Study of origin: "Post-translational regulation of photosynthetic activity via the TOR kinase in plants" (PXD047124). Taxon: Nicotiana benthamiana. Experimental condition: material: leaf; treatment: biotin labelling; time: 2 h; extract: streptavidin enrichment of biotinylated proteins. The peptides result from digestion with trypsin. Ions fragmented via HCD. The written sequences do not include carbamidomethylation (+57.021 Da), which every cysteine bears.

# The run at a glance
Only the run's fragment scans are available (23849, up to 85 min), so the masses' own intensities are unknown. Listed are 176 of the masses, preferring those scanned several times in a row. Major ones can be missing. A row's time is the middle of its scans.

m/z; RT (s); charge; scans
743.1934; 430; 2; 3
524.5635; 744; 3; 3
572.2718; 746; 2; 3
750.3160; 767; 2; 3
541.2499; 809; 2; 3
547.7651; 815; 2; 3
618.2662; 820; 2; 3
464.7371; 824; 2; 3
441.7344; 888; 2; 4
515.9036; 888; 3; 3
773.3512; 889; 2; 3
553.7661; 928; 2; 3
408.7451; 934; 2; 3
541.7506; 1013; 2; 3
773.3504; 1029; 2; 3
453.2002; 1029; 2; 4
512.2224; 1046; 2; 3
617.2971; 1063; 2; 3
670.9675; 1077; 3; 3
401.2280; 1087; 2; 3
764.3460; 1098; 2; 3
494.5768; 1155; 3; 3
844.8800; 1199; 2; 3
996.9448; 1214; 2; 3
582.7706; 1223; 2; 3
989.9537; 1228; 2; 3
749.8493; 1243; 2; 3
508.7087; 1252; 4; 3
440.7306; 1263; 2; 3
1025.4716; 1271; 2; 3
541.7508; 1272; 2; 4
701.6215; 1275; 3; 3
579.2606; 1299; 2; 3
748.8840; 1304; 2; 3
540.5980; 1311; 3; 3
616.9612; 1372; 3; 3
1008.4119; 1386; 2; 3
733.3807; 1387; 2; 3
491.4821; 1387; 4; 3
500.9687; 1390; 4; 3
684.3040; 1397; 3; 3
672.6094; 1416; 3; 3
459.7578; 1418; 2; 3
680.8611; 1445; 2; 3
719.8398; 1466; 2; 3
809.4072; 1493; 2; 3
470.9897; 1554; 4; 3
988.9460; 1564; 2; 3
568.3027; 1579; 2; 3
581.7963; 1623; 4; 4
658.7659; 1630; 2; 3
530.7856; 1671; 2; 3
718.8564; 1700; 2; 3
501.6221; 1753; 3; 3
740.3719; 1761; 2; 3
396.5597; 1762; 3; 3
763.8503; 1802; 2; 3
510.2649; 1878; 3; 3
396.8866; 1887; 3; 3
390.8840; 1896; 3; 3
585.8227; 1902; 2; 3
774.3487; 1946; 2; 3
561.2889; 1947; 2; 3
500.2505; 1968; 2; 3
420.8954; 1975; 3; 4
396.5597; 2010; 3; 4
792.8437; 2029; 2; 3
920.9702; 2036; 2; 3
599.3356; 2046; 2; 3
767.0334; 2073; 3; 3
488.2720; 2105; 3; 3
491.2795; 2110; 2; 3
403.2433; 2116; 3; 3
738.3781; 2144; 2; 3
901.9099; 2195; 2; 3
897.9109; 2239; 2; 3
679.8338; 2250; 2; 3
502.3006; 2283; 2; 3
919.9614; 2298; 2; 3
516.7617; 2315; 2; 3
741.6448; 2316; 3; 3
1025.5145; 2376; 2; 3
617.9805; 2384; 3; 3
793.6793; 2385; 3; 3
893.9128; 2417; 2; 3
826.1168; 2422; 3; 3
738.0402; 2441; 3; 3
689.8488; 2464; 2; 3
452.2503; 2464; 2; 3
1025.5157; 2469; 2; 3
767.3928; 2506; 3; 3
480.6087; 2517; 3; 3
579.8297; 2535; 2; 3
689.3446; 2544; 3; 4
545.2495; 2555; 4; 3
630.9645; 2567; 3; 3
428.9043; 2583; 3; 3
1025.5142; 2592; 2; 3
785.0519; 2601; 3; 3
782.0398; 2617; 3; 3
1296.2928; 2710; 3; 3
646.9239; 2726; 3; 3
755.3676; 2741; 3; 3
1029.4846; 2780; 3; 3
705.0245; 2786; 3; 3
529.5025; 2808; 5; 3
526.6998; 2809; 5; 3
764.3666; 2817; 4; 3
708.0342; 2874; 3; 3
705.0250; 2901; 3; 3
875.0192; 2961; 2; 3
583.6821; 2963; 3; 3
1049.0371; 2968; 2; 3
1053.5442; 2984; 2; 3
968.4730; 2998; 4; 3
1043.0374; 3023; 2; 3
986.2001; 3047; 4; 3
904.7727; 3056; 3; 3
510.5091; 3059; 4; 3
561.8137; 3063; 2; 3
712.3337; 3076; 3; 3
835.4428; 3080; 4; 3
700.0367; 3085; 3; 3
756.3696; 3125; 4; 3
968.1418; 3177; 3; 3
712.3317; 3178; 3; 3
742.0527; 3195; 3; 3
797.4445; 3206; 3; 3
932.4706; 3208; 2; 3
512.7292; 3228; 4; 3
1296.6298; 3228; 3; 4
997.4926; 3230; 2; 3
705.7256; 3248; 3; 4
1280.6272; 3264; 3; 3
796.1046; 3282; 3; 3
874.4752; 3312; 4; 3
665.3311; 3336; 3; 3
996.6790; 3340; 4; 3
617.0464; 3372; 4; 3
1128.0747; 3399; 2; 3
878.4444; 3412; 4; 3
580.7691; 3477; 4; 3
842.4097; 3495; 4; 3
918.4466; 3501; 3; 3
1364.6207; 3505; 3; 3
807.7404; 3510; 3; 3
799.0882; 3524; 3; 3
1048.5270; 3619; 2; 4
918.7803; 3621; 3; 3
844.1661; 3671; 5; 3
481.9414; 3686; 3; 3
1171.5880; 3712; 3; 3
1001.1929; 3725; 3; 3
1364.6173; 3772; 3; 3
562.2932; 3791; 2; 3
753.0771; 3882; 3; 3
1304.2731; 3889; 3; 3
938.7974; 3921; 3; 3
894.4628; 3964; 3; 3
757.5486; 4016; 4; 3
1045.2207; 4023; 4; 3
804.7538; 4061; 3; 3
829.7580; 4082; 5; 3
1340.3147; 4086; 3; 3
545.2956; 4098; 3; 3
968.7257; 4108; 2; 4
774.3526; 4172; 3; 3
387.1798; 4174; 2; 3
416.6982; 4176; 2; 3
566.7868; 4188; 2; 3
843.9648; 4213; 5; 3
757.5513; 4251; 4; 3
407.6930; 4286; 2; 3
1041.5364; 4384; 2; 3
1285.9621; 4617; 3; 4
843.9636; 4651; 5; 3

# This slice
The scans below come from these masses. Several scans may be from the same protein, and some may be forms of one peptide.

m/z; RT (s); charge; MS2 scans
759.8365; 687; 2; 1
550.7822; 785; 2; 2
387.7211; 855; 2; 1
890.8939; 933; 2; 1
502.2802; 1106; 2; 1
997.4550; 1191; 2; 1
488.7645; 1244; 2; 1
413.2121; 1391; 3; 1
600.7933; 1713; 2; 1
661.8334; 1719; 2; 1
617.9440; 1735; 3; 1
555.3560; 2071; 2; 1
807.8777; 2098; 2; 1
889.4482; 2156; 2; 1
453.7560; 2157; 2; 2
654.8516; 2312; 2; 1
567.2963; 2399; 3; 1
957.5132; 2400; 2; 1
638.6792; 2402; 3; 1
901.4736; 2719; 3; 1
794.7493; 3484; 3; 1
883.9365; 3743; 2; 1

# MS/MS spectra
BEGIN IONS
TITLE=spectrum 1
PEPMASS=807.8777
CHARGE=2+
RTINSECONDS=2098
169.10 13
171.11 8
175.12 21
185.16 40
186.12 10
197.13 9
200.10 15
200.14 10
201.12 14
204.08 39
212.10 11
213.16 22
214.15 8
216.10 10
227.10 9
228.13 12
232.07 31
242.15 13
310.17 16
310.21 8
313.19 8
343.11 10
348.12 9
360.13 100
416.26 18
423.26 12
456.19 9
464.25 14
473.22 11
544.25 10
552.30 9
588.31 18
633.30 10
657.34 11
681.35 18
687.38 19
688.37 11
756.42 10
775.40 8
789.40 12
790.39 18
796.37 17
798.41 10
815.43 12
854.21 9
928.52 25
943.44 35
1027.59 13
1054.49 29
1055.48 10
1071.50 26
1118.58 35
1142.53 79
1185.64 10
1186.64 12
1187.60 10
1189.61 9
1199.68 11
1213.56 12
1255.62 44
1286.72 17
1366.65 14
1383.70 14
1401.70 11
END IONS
What each peak is: 310.17 -> y2+; 423.26 -> y3+; 552.30 -> y4+; 681.35 -> y5+; 796.37 -> y6+; 943.44 -> y7+; 1071.50 -> y8+; 1142.53 -> y9+; 1255.62 -> y10+; 1383.70 -> y11+; 232.07 -> b2+; 360.13 -> b3+; 473.22 -> b4+; 544.25 -> b5+; 1366.65 -> y11-NH3+; 343.11 -> b3-NH3+; 456.19 -> b4-NH3+; 204.08 -> a2+; 200.10 -> int AQ; 214.15 -> int QL-CO; 242.15 -> int QL; 313.19 -> int AQL
Likeliest peptide: CAQLAQFDEELYK (99%)

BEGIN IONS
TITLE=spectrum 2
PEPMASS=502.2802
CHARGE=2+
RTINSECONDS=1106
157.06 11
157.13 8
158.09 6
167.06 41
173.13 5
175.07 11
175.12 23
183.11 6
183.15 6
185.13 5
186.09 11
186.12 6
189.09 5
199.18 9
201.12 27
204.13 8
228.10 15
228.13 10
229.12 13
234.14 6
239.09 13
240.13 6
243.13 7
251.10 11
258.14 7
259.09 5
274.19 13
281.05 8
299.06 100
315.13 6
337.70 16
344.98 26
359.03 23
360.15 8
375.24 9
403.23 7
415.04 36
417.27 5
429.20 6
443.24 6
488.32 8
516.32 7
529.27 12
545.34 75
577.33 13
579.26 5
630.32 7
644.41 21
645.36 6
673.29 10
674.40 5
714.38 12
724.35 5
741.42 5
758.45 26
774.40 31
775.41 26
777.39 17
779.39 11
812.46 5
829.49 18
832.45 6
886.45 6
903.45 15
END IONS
What each peak is: 175.12 -> y1+; 274.19 -> y2+; 375.24 -> y3+; 488.32 -> y4+; 545.34 -> y5+; 644.41 -> y6+; 758.45 -> y7+; 829.49 -> y8+; 175.07 -> b2+; 360.15 -> b4+; 158.09 -> y1-NH3+; 741.42 -> y7-NH3+; 812.46 -> y8-NH3+; 157.06 -> b2-H2O+; 228.10 -> b3-H2O+
Likeliest peptide: SSANVGLTVR (99%)

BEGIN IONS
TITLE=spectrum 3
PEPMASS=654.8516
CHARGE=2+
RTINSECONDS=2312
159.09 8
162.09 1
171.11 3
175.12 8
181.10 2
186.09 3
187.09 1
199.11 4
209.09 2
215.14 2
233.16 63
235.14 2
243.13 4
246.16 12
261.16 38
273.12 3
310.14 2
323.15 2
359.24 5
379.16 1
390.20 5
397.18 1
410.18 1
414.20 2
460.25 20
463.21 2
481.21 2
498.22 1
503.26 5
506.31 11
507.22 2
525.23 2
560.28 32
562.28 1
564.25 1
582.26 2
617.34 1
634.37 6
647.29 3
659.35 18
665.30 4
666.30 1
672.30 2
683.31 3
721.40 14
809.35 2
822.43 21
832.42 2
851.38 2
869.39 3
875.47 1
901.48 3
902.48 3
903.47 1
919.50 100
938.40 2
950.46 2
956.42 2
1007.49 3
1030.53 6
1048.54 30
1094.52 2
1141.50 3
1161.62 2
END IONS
What each peak is: 175.12 -> y1+; 246.16 -> y2+; 359.24 -> y3+; 506.31 -> y4+; 634.37 -> y5+; 721.40 -> y6+; 919.50 -> y8+; 460.25 -> y8++; 1048.54 -> y9+; 1161.62 -> y10+; 261.16 -> b2+; 390.20 -> b3+; 950.46 -> b8+; 617.34 -> y5-NH3+; 901.48 -> y8-H2O+; 1030.53 -> y9-H2O+; 233.16 -> a2+; 171.11 -> int PT-CO; 181.10 -> int PT-H2O; 199.11 -> int PT; 215.14 -> int LE-CO; 243.13 -> int LE; 414.20 -> int PTSQ; 902.48 -> y8-H2O+ iso1
Likeliest peptide: FLEPTSQFLAR (99%)

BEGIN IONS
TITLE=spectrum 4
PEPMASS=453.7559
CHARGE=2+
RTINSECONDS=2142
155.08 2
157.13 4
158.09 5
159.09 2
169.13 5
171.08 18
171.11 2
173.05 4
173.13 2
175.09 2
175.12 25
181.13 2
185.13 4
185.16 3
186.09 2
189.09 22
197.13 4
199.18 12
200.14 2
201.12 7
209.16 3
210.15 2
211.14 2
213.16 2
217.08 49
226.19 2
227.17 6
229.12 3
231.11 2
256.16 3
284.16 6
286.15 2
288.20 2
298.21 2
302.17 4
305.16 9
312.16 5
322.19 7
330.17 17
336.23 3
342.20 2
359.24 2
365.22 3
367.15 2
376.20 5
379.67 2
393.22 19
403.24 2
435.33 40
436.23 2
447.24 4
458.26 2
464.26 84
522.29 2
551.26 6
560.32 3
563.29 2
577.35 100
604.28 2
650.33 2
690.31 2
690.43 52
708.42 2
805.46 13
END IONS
What each peak is: 175.12 -> y1+; 322.19 -> y2+; 393.22 -> y3+; 464.26 -> y4+; 577.35 -> y5+; 805.46 -> y7+; 403.24 -> y7++; 201.12 -> b2+; 330.17 -> b3+; 158.09 -> y1-NH3+; 305.16 -> y2-NH3+; 376.20 -> y3-NH3+; 447.24 -> y4-NH3+; 560.32 -> y5-NH3+; 312.16 -> b3-H2O+; 173.13 -> a2+; 302.17 -> a3+; 157.13 -> int LA-CO; 185.13 -> int LA; 229.12 -> int VE; 256.16 -> int LAA; 342.20 -> int VEL
Likeliest peptide: TVELAAFR (99%)

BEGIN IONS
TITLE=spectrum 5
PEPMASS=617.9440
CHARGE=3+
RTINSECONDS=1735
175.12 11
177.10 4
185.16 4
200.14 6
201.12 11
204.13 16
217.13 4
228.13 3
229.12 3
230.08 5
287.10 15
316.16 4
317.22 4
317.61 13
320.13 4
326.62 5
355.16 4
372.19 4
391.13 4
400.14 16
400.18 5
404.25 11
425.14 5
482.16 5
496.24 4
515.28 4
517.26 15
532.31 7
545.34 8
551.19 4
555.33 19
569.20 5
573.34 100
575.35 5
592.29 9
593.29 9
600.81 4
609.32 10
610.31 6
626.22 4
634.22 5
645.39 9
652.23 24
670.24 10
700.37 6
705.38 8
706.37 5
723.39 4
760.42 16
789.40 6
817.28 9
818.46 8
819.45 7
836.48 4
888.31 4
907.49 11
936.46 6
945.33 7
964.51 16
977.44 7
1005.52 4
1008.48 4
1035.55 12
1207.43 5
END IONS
What each peak is: 204.13 -> y2+; 317.22 -> y3+; 404.25 -> y4+; 532.31 -> y5+; 645.39 -> y6+; 760.42 -> y7+; 907.49 -> y8+; 964.51 -> y9+; 1035.55 -> y10+; 425.14 -> b4+; 482.16 -> b5+; 569.20 -> b6+; 670.24 -> b7+; 817.28 -> b8+; 888.31 -> b9+; 945.33 -> b10+; 1207.43 -> b12+; 515.28 -> y5-NH3+; 551.19 -> b6-H2O+; 652.23 -> b7-H2O+; 326.62 -> b7-H2O++; 400.14 -> b8-H2O++; 320.13 -> int TM(ox)A
Likeliest peptide: HGDN(deam)GSTM(ox)AGFDIQSIGK (95%)

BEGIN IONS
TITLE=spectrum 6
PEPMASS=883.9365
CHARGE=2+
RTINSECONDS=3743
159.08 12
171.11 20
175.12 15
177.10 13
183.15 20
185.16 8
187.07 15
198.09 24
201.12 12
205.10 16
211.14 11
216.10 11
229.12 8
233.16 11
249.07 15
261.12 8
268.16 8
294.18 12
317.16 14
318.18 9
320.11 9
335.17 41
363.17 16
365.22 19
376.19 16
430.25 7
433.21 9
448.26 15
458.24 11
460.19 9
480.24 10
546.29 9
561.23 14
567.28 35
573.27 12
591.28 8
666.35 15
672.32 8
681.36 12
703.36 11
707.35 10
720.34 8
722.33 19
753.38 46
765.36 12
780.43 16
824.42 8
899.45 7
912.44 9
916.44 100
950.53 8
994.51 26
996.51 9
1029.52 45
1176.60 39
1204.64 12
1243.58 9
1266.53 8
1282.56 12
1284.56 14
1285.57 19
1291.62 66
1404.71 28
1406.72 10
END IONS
What each peak is: 294.18 -> y2+; 365.22 -> y3+; 480.24 -> y4+; 567.28 -> y5+; 666.35 -> y6+; 753.38 -> y7+; 916.44 -> y8+; 1029.52 -> y9+; 1176.60 -> y10+; 1291.62 -> y11+; 1404.71 -> y12+; 159.08 -> b2+; 216.10 -> b3+; 363.17 -> b4+; 591.28 -> b6+; 198.09 -> b3-H2O+; 458.24 -> b5-H2O+; 573.27 -> b6-H2O+; 720.34 -> b7-H2O+; 335.17 -> a4+; 177.10 -> int GF-CO; 187.07 -> int DA; 201.12 -> int LD-CO; 205.10 -> int GF; 229.12 -> int LD; 318.18 -> int GFL; 376.19 -> int FLD; 433.21 -> int GFLD
Likeliest peptide: GTGFLDFIYSVSDAFK (99%)

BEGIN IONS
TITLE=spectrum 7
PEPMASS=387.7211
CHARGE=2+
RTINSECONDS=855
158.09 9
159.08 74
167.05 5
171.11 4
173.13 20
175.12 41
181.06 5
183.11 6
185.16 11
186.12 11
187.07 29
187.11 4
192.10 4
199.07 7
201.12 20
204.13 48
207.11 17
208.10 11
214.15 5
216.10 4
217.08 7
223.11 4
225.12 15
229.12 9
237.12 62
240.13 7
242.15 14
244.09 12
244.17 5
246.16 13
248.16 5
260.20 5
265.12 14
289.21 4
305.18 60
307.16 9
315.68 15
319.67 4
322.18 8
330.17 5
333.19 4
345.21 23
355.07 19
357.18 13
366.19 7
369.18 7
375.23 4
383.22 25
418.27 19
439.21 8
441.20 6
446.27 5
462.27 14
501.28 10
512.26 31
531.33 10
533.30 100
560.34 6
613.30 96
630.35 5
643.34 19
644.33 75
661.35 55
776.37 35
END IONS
What each peak is: 204.13 -> y2+; 305.18 -> y3+; 418.27 -> y4+; 533.30 -> y5+; 661.35 -> y6+; 242.15 -> b2+; 357.18 -> b3+; 186.12 -> y2-H2O+; 187.11 -> y2-NH3+; 201.12 -> y4-NH3++; 643.34 -> y6-H2O+; 644.33 -> y6-NH3+; 322.18 -> y6-H2O++; 225.12 -> b2-NH3+; 214.15 -> a2+; 330.17 -> int DLT
Likeliest peptide: LQDLTGK (90%)

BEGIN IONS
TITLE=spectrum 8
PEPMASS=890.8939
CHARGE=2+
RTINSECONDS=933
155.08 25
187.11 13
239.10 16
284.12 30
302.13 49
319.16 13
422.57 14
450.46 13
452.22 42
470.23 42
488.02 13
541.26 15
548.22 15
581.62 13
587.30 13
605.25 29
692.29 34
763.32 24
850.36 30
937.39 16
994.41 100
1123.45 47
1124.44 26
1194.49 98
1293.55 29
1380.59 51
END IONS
What each peak is: 319.16 -> y3+; 548.22 -> y6+; 605.25 -> y7+; 692.29 -> y8+; 763.32 -> y9+; 850.36 -> y10+; 937.39 -> y11+; 994.41 -> y12+; 1123.45 -> y13+; 1194.49 -> y14+; 1293.55 -> y15+; 1380.59 -> y16+; 302.13 -> b3+; 587.30 -> b6+; 187.11 -> y2-NH3+; 155.08 -> b2-H2O+; 284.12 -> b3-H2O+; 470.23 -> b5-H2O+
Likeliest peptide: ATEVSVAEGSSASGGGDN(deam)GK (95%)

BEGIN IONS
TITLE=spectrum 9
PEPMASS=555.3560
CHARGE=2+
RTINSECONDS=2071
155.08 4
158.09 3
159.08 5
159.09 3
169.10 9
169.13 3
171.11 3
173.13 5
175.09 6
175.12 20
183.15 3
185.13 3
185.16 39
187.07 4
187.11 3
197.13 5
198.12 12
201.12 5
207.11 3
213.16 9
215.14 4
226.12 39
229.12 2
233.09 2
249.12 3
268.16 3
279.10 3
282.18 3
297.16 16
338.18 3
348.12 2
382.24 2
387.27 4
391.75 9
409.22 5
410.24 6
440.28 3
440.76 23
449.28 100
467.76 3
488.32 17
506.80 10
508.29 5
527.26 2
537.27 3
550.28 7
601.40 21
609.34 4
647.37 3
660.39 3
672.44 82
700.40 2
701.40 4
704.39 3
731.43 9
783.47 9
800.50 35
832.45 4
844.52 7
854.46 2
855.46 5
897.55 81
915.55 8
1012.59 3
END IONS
What each peak is: 175.12 -> y1+; 387.27 -> y3+; 488.32 -> y4+; 601.40 -> y5+; 672.44 -> y6+; 800.50 -> y7+; 897.55 -> y8+; 449.28 -> y8++; 213.16 -> b2+; 158.09 -> y1-NH3+; 783.47 -> y7-NH3+; 391.75 -> y7-H2O++; 440.28 -> y8-H2O++; 440.76 -> y8-NH3++; 185.16 -> a2+; 185.13 -> int AL; 197.13 -> int LT-H2O; 198.12 -> int PQ-CO; 215.14 -> int LT; 226.12 -> int PQ; 297.16 -> int PQA; 410.24 -> int LPQA
Likeliest peptide: VLPQALTLVR (99%)

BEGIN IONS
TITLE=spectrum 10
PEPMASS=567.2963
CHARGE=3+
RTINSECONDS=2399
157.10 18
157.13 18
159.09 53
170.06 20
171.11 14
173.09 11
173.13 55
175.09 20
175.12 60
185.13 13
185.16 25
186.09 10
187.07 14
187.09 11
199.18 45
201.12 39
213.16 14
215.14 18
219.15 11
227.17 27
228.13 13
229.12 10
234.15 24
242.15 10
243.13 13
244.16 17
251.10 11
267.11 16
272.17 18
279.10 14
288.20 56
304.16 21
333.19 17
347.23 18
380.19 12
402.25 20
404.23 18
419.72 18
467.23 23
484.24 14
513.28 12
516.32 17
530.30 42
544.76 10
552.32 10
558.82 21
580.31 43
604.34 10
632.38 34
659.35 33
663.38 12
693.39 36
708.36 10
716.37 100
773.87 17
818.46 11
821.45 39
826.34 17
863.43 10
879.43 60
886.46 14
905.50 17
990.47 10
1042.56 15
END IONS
What each peak is: 175.12 -> y1+; 288.20 -> y2+; 402.25 -> y3+; 530.30 -> y4+; 659.35 -> y5+; 716.37 -> y6+; 879.43 -> y7+; 201.12 -> b2+; 467.23 -> b4+; 580.31 -> b5+; 693.39 -> b6+; 821.45 -> b7+; 513.28 -> y4-NH3+; 990.47 -> y8-NH3+; 173.13 -> a2+; 187.07 -> int GE; 199.18 -> int LL-CO; 215.14 -> int LE-CO; 227.17 -> int LL; 228.13 -> int NI; 242.15 -> int LQ; 243.13 -> int LE; 267.11 -> int EH; 380.19 -> int LEH
Likeliest peptide: SLEHLLQYGEQNIR (99%)

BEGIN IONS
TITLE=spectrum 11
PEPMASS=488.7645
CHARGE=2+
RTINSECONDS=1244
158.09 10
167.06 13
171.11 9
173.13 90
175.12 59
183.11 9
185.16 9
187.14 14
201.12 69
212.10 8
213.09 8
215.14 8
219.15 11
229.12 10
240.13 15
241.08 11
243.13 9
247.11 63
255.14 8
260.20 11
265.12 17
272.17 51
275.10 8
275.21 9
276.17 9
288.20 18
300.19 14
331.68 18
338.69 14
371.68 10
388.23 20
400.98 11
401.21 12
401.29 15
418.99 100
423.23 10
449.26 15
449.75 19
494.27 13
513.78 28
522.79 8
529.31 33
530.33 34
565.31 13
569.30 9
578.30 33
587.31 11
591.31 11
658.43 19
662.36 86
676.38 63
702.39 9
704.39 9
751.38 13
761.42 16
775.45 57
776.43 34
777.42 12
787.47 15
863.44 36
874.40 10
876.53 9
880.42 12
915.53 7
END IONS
What each peak is: 175.12 -> y1+; 276.17 -> y2+; 423.23 -> y3+; 494.27 -> y4+; 565.31 -> y5+; 662.36 -> y6+; 331.68 -> y6++; 863.44 -> y8+; 201.12 -> b2+; 158.09 -> y1-NH3+; 183.11 -> b2-H2O+; 173.13 -> a2+; 240.13 -> int PAA
Likeliest peptide: ISNPAAFTR (99%)
Likely also present: SIVFKEPR/2 at m/z 488.28, with 272.17 -> y2+; 300.19 -> b3+; 401.21 -> y3+; 529.31 -> y4+; 676.38 -> y5+; 704.39 -> b6+; 775.45 -> y6+

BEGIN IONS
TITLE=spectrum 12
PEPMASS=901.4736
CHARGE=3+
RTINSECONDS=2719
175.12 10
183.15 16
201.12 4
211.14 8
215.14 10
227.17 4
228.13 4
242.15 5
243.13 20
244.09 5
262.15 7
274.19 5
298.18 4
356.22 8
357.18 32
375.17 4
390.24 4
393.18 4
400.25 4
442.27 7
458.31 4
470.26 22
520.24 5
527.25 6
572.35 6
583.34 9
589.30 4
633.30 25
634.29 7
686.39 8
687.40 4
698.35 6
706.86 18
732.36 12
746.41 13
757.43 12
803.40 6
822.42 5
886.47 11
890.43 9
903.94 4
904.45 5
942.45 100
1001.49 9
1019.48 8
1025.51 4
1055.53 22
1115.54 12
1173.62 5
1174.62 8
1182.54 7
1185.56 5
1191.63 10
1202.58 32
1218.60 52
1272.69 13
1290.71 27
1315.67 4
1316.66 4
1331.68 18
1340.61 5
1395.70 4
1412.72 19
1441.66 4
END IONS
What each peak is: -
Likeliest peptide: no reliable match

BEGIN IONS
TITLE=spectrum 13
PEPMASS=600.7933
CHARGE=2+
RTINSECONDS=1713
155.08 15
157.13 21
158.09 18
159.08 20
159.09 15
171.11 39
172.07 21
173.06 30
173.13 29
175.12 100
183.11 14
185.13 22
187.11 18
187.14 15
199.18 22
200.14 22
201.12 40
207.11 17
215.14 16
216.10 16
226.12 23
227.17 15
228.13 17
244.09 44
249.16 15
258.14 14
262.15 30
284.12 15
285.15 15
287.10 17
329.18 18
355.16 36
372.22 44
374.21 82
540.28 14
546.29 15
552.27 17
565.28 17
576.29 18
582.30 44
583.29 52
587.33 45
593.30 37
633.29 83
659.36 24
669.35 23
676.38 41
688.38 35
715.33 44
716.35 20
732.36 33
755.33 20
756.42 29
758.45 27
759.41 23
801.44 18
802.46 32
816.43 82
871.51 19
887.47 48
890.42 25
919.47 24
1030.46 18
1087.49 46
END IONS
What each peak is: 552.27 -> y4+; 715.33 -> y5+; 1030.46 -> y8+; 1087.49 -> y9+; 171.11 -> b2+; 355.16 -> b4-H2O+; 258.14 -> a3+
Likeliest peptide: LGDSIYFEEK (90%)

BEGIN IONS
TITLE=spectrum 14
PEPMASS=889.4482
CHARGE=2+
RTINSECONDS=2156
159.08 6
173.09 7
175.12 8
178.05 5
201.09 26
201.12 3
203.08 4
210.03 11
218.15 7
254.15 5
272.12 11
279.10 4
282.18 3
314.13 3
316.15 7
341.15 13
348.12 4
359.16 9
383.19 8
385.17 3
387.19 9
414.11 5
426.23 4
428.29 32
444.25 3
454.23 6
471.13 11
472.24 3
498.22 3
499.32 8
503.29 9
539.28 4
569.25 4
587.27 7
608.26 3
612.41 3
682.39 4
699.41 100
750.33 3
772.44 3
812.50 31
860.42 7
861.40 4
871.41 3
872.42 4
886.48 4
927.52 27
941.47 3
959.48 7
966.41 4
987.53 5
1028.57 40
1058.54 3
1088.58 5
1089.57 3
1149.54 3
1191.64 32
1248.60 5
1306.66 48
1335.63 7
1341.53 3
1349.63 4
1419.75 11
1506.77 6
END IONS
What each peak is: 175.12 -> y1+; 503.29 -> y4+; 699.41 -> y6+; 812.50 -> y7+; 927.52 -> y8+; 1028.57 -> y9+; 1191.64 -> y10+; 1306.66 -> y11+; 1419.75 -> y12+; 1506.77 -> y13+; 201.09 -> b2+; 272.12 -> b3+; 359.16 -> b4+; 472.24 -> b5+; 587.27 -> b6+; 750.33 -> b7+; 966.41 -> b9+; 682.39 -> y6-NH3+; 341.15 -> b4-H2O+; 454.23 -> b5-H2O+; 569.25 -> b6-H2O+; 173.09 -> a2+; 444.25 -> a5+; 159.08 -> int AS; 201.12 -> int SL; 279.10 -> int DY; 316.15 -> int SLD; 387.19 -> int ASLD
Likeliest peptide: AEASLDYTDIPVSQIR (99%)

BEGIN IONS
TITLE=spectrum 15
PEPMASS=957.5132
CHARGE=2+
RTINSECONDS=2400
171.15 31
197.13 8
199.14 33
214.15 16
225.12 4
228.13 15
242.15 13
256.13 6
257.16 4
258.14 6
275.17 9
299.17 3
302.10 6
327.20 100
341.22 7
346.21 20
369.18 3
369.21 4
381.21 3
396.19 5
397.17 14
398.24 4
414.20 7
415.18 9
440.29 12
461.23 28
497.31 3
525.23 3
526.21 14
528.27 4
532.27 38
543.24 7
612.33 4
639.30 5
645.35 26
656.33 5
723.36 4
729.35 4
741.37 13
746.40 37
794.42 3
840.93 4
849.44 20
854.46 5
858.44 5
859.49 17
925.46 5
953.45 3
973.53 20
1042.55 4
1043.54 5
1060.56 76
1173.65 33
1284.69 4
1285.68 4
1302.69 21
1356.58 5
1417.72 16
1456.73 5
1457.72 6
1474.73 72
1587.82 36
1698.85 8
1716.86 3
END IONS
What each peak is: 275.17 -> y2+; 346.21 -> y3+; 461.23 -> y4+; 532.27 -> y5+; 645.35 -> y6+; 746.40 -> y7+; 859.49 -> y8+; 973.53 -> y9+; 1060.56 -> y10+; 1173.65 -> y11+; 1302.69 -> y12+; 1417.72 -> y13+; 1474.73 -> y14+; 1587.82 -> y15+; 794.42 -> y15++; 858.44 -> y16++; 199.14 -> b2+; 327.20 -> b3+; 440.29 -> b4+; 497.31 -> b5+; 612.33 -> b6+; 741.37 -> b7+; 854.46 -> b8+; 257.16 -> y2-H2O+; 258.14 -> y2-NH3+; 1042.55 -> y10-H2O+; 1456.73 -> y14-H2O+; 1457.72 -> y14-NH3+; 1698.85 -> y16-NH3+; 849.44 -> y16-H2O++; 171.15 -> a2+; 214.15 -> int QL-CO; 228.13 -> int VQ; 242.15 -> int QL; 299.17 -> int QLG; 302.10 -> int GDE; 341.22 -> int VQL; 414.20 -> int QLGD; 415.18 -> int LGDE; 1043.54 -> y10-H2O+ iso1
Likeliest peptide: VVQLGDEISNLTLADAQK (99%)

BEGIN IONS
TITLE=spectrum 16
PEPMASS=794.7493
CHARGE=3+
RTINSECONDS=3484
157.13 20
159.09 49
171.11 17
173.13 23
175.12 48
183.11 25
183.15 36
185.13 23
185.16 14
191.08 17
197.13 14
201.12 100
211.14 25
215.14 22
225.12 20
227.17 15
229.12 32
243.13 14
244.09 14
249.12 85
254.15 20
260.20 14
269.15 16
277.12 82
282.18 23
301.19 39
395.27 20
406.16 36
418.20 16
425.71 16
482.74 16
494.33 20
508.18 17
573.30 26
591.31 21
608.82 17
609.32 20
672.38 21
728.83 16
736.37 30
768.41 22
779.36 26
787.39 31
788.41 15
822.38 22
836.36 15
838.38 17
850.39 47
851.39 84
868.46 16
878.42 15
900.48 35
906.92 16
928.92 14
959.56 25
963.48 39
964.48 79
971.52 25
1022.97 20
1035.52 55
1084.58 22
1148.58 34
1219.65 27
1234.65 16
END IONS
What each peak is: 260.20 -> y2+; 736.37 -> y6+; 851.39 -> y7+; 964.48 -> y8+; 482.74 -> y8++; 1035.52 -> y9+; 1148.58 -> y10+; 1219.65 -> y11+; 277.12 -> b2+; 406.16 -> b3+; 779.36 -> b6+; 850.39 -> b7+; 963.48 -> b8+; 1234.65 -> b11+; 787.39 -> y7-CH4SO+; 900.48 -> y8-CH4SO+; 971.52 -> y9-CH4SO+; 249.12 -> a2+; 282.18 -> int PLA; 395.27 -> int PLAL; 494.33 -> int PLALV
Likeliest peptide: FEEYPLALVTALALDNM(ox)QSIK (99%)

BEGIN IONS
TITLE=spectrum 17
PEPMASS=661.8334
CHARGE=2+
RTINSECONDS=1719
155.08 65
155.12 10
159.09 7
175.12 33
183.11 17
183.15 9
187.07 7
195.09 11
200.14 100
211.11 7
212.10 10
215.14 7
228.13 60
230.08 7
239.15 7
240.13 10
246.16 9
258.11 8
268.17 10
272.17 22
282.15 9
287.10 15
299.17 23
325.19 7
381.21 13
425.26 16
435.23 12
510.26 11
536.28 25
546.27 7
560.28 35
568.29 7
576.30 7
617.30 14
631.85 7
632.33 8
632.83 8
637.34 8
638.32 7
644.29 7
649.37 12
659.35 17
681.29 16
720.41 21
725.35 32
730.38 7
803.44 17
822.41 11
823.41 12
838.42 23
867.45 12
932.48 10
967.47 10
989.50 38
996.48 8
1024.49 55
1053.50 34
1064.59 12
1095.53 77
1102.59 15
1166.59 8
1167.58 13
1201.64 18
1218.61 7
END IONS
What each peak is: 381.21 -> y3+; 510.26 -> y4+; 725.35 -> y6+; 838.42 -> y7+; 967.47 -> y8+; 1024.49 -> y9+; 1095.53 -> y10+; 228.13 -> b2+; 299.17 -> b3+; 211.11 -> b2-NH3+; 282.15 -> b3-NH3+; 200.14 -> a2+; 258.11 -> int AGE
Likeliest peptide: NLAGEISQEYAK (99%)

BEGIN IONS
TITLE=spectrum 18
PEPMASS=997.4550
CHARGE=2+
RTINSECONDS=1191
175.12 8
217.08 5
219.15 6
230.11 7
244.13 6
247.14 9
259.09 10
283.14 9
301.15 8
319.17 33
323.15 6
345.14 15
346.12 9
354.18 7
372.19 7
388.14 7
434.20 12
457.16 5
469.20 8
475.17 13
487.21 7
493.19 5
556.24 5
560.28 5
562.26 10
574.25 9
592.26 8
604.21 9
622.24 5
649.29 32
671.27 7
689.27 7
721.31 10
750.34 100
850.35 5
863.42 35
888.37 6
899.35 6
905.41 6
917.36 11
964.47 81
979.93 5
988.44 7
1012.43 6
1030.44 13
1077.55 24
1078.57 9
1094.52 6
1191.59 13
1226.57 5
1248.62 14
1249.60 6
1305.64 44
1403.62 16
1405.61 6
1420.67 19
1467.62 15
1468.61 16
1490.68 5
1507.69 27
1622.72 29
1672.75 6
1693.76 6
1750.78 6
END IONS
What each peak is: 175.12 -> y1+; 319.17 -> y3+; 434.20 -> y4+; 562.26 -> y5+; 649.29 -> y6+; 750.34 -> y7+; 863.42 -> y8+; 964.47 -> y9+; 1077.55 -> y10+; 1191.59 -> y11+; 1248.62 -> y12+; 1305.64 -> y13+; 1420.67 -> y14+; 1507.69 -> y15+; 1622.72 -> y16+; 1693.76 -> y17+; 1750.78 -> y18+; 244.13 -> b3+; 301.15 -> b4+; 372.19 -> b5+; 487.21 -> b6+; 574.25 -> b7+; 689.27 -> b8+; 917.36 -> b11+; 1030.44 -> b12+; 1490.68 -> y15-NH3+; 283.14 -> b4-H2O+; 354.18 -> b5-H2O+; 469.20 -> b6-H2O+; 556.24 -> b7-H2O+; 671.27 -> b8-H2O+; 899.35 -> b11-H2O+; 1012.43 -> b12-H2O+; 1226.57 -> b14-H2O+; 230.11 -> int ATG; 345.14 -> int TGAD
Likeliest peptide: AATGADSDGGNITITSQDGSR (99%)

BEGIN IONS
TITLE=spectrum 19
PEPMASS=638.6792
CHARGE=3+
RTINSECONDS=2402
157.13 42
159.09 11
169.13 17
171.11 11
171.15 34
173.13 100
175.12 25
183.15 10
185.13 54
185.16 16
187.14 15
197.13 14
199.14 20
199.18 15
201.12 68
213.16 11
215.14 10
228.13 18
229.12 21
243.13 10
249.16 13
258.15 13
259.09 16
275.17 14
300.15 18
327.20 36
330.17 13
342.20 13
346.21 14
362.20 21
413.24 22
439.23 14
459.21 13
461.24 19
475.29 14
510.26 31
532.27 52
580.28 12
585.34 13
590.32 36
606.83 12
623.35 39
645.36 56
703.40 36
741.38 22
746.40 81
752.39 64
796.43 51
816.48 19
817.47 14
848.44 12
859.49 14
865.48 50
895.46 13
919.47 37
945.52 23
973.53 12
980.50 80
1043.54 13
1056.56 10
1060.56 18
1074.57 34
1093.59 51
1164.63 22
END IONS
The same neutral mass as scan 15, at another charge and at about the same time. Recurring here: that scan's y3+, y4+, y5+, y6+, y7+, y8+, y9+ and y10+.
What each peak is: 275.17 -> y2+; 346.21 -> y3+; 461.24 -> y4+; 532.27 -> y5+; 645.36 -> y6+; 746.40 -> y7+; 859.49 -> y8+; 973.53 -> y9+; 1060.56 -> y10+; 199.14 -> b2+; 327.20 -> b3+; 741.38 -> b7+; 258.15 -> y2-NH3+; 1043.54 -> y10-NH3+; 171.15 -> a2+; 300.15 -> int LAD; 330.17 -> int EIS
Likeliest peptide: VVQLGDEISNLTLADAQK (99%)
Likely also present: LALDLEIATYR/2 at m/z 639.36, with 175.12 -> y1+; 185.13 -> b2+; 413.24 -> b4+; 439.23 -> y3+; 510.26 -> y4+; 623.35 -> y5+; 752.39 -> y6+; 865.48 -> y7+; 980.50 -> y8+; 1093.59 -> y9+; 1164.63 -> y10+

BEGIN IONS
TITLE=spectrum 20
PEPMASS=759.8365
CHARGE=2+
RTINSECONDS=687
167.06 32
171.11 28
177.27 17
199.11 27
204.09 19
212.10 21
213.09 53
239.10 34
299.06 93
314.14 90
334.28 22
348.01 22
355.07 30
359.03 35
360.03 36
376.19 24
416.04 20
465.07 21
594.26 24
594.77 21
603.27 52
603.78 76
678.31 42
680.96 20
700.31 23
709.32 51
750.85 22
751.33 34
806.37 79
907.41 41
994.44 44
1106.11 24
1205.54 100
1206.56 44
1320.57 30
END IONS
What each peak is: 376.19 -> y4+; 678.31 -> y8+; 806.37 -> y10+; 907.41 -> y11+; 994.44 -> y12+; 1205.54 -> y14+; 603.27 -> y14++; 1320.57 -> y15+; 709.32 -> y16++; 199.11 -> b2+; 314.14 -> b3+; 700.31 -> y16-H2O++; 594.26 -> b6-H2O+; 171.11 -> a2+; 750.85 -> precursor-H2O++; 751.33 -> precursor-NH3++; 212.10 -> int PN; 213.09 -> int PD; 603.78 -> y14++ iso1
Likeliest peptide: TPDPNSTGASGSAGGDK (99%)

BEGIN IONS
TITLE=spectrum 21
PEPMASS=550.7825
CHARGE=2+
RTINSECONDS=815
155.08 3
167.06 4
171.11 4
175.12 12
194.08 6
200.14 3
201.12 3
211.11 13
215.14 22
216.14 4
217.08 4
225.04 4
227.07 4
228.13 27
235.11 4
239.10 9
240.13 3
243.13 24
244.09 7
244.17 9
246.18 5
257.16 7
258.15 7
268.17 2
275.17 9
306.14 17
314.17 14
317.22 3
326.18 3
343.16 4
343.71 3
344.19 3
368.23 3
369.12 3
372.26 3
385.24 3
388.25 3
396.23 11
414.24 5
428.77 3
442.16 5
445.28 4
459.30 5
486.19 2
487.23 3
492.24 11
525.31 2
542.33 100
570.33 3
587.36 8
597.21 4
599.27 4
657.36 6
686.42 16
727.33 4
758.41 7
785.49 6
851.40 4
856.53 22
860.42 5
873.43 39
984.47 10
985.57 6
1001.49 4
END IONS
What each peak is: 275.17 -> y2+; 388.25 -> y3+; 445.28 -> y4+; 542.33 -> y5+; 657.36 -> y6+; 758.41 -> y7+; 873.43 -> y8+; 1001.49 -> y9+; 228.13 -> b2+; 343.16 -> b3+; 257.16 -> y2-H2O+; 258.15 -> y2-NH3+; 525.31 -> y5-NH3+; 984.47 -> y9-NH3+; 492.24 -> y9-H2O++; 211.11 -> b2-NH3+; 200.14 -> a2+; 155.08 -> int PG; 171.11 -> int GL; 217.08 -> int DT; 244.09 -> int QD; 268.17 -> int PGL; 396.23 -> int PGLQ
Likeliest peptide: VQDTDPGLQK (99%)

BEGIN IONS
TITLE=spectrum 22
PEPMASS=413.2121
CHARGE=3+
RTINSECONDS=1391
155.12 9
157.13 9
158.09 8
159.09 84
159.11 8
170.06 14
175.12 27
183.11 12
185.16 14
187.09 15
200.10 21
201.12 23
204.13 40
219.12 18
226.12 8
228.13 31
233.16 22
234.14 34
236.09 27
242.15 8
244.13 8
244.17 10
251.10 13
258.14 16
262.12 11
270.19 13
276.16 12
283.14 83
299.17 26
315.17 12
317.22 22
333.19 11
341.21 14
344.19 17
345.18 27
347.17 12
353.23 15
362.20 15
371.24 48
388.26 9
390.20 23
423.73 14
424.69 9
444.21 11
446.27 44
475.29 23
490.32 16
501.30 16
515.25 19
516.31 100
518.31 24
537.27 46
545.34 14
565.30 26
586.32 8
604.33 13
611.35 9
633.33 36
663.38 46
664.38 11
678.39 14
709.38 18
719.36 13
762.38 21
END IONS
What each peak is: 234.14 -> y2+; 276.16 -> y5++; 709.38 -> y7+; 423.73 -> y8++; 537.27 -> b10-H2O++; 201.12 -> a2+
Likeliest peptide: IDYHTGVFASK (90%)
Likely also present: YFGAAIGK/2 at m/z 413.73, with 204.13 -> y2+; 317.22 -> y3+; 388.26 -> y4+; 516.31 -> y6+; 663.38 -> y7+

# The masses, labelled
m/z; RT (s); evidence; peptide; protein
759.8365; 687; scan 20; TPDPNSTGASGSAGGDK; a variant or close relative of 26S proteasome non-ATPase regulatory subunit 2 homolog (A0A1U7VA32)
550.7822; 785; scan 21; VQDTDPGLQK; a variant or close relative of 26S proteasome non-ATPase regulatory subunit 2 homolog (A0A1U7VA32)
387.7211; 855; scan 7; LQDLTGK; 16 kDa subunit of oxygen evolving system of photosystem II (A0A1U7XQ53)
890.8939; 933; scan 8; ATEVSVAEGSSASGGGDN(deam)GK; Uncharacterized protein LOC104218509 (A0A1U7VGW7)
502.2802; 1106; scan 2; SSANVGLTVR; Cullin-associated NEDD8-dissociated protein 1 (A0A1S4B3A6)
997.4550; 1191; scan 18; AATGADSDGGNITITSQDGSR; Translocase of chloroplast 159, chloroplastic-like (A0A1S4B1W5)
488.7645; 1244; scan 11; ISNPAAFTR; Cullin-associated NEDD8-dissociated protein 1 (A0A1S4B3A6)
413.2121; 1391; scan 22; IDYHTGVFASK; dihydrolipoyl dehydrogenase (A0A1U7VYL2)
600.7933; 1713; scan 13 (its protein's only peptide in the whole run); LGDSIYFEEK; Uncharacterized protein LOC104218533 isoform X1 (A0A1U7VZC7) (rests on one peptide)
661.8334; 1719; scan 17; NLAGEISQEYAK; a variant or close relative of 26S proteasome non-ATPase regulatory subunit 2 homolog (A0A1U7VA32)
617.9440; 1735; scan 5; HGDN(deam)GSTM(ox)AGFDIQSIGK; Translocase of chloroplast 159, chloroplastic-like (A0A1S4B1W5)
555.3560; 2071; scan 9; VLPQALTLVR; Cullin-associated NEDD8-dissociated protein 1 (A0A1S4B3A6)
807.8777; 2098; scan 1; CAQLAQFDEELYK; serine--tRNA ligase (A0A1U7WXP3)
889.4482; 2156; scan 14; AEASLDYTDIPVSQIR; a variant or close relative of Acetyltransferase component of pyruvate dehydrogenase complex (A0A1U7Y7F0)
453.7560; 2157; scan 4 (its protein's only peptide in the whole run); TVELAAFR; Uncharacterized protein LOC104225626 (A0A1U7WM85) (rests on one peptide)
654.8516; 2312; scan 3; FLEPTSQFLAR; Translocase of chloroplast 159, chloroplastic-like (A0A1S4B1W5)
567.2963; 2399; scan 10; SLEHLLQYGEQNIR; 26S proteasome non-ATPase regulatory subunit 2 homolog (A0A1U7VA32)
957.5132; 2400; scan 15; VVQLGDEISNLTLADAQK; Large ribosomal subunit protein bL12c (P36688) (or a close relative)
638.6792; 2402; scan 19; VVQLGDEISNLTLADAQK; Large ribosomal subunit protein bL12c (P36688) (or a close relative)
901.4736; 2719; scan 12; unknown; -
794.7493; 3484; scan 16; FEEYPLALVTALALDNM(ox)QSIK; 26S proteasome non-ATPase regulatory subunit 2 homolog (A0A1U7VA32)
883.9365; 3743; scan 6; GTGFLDFIYSVSDAFK; Uncharacterized protein LOC104218509 (A0A1U7VGW7)

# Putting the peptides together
- Scans 2, 9 and 11: 3 peptides of Cullin-associated NEDD8-dissociated protein 1 (LOC107804026, A0A1S4B3A6, Nicotiana tabacum). These scans cover residues 717-726, 729-738 and 973-981 of its 1218 residues.
- Scans 3, 5 and 18: 3 peptides of Translocase of chloroplast 159, chloroplastic-like (LOC107803552, A0A1S4B1W5, Nicotiana tabacum). These scans cover residues 729-749, 1260-1270 and 1326-1343 of its 1513 residues.
- Scans 6 and 8: 2 peptides of Uncharacterized protein LOC104218509 (LOC104218509, A0A1U7VGW7, Nicotiana sylvestris). These scans cover residues 65-84 and 278-293 of its 293 residues.
- Scans 10, 16, 17, 20 and 21: 5 peptides of 26S proteasome non-ATPase regulatory subunit 2 homolog (LOC104213961, A0A1U7VA32, Nicotiana sylvestris) or of its close relatives.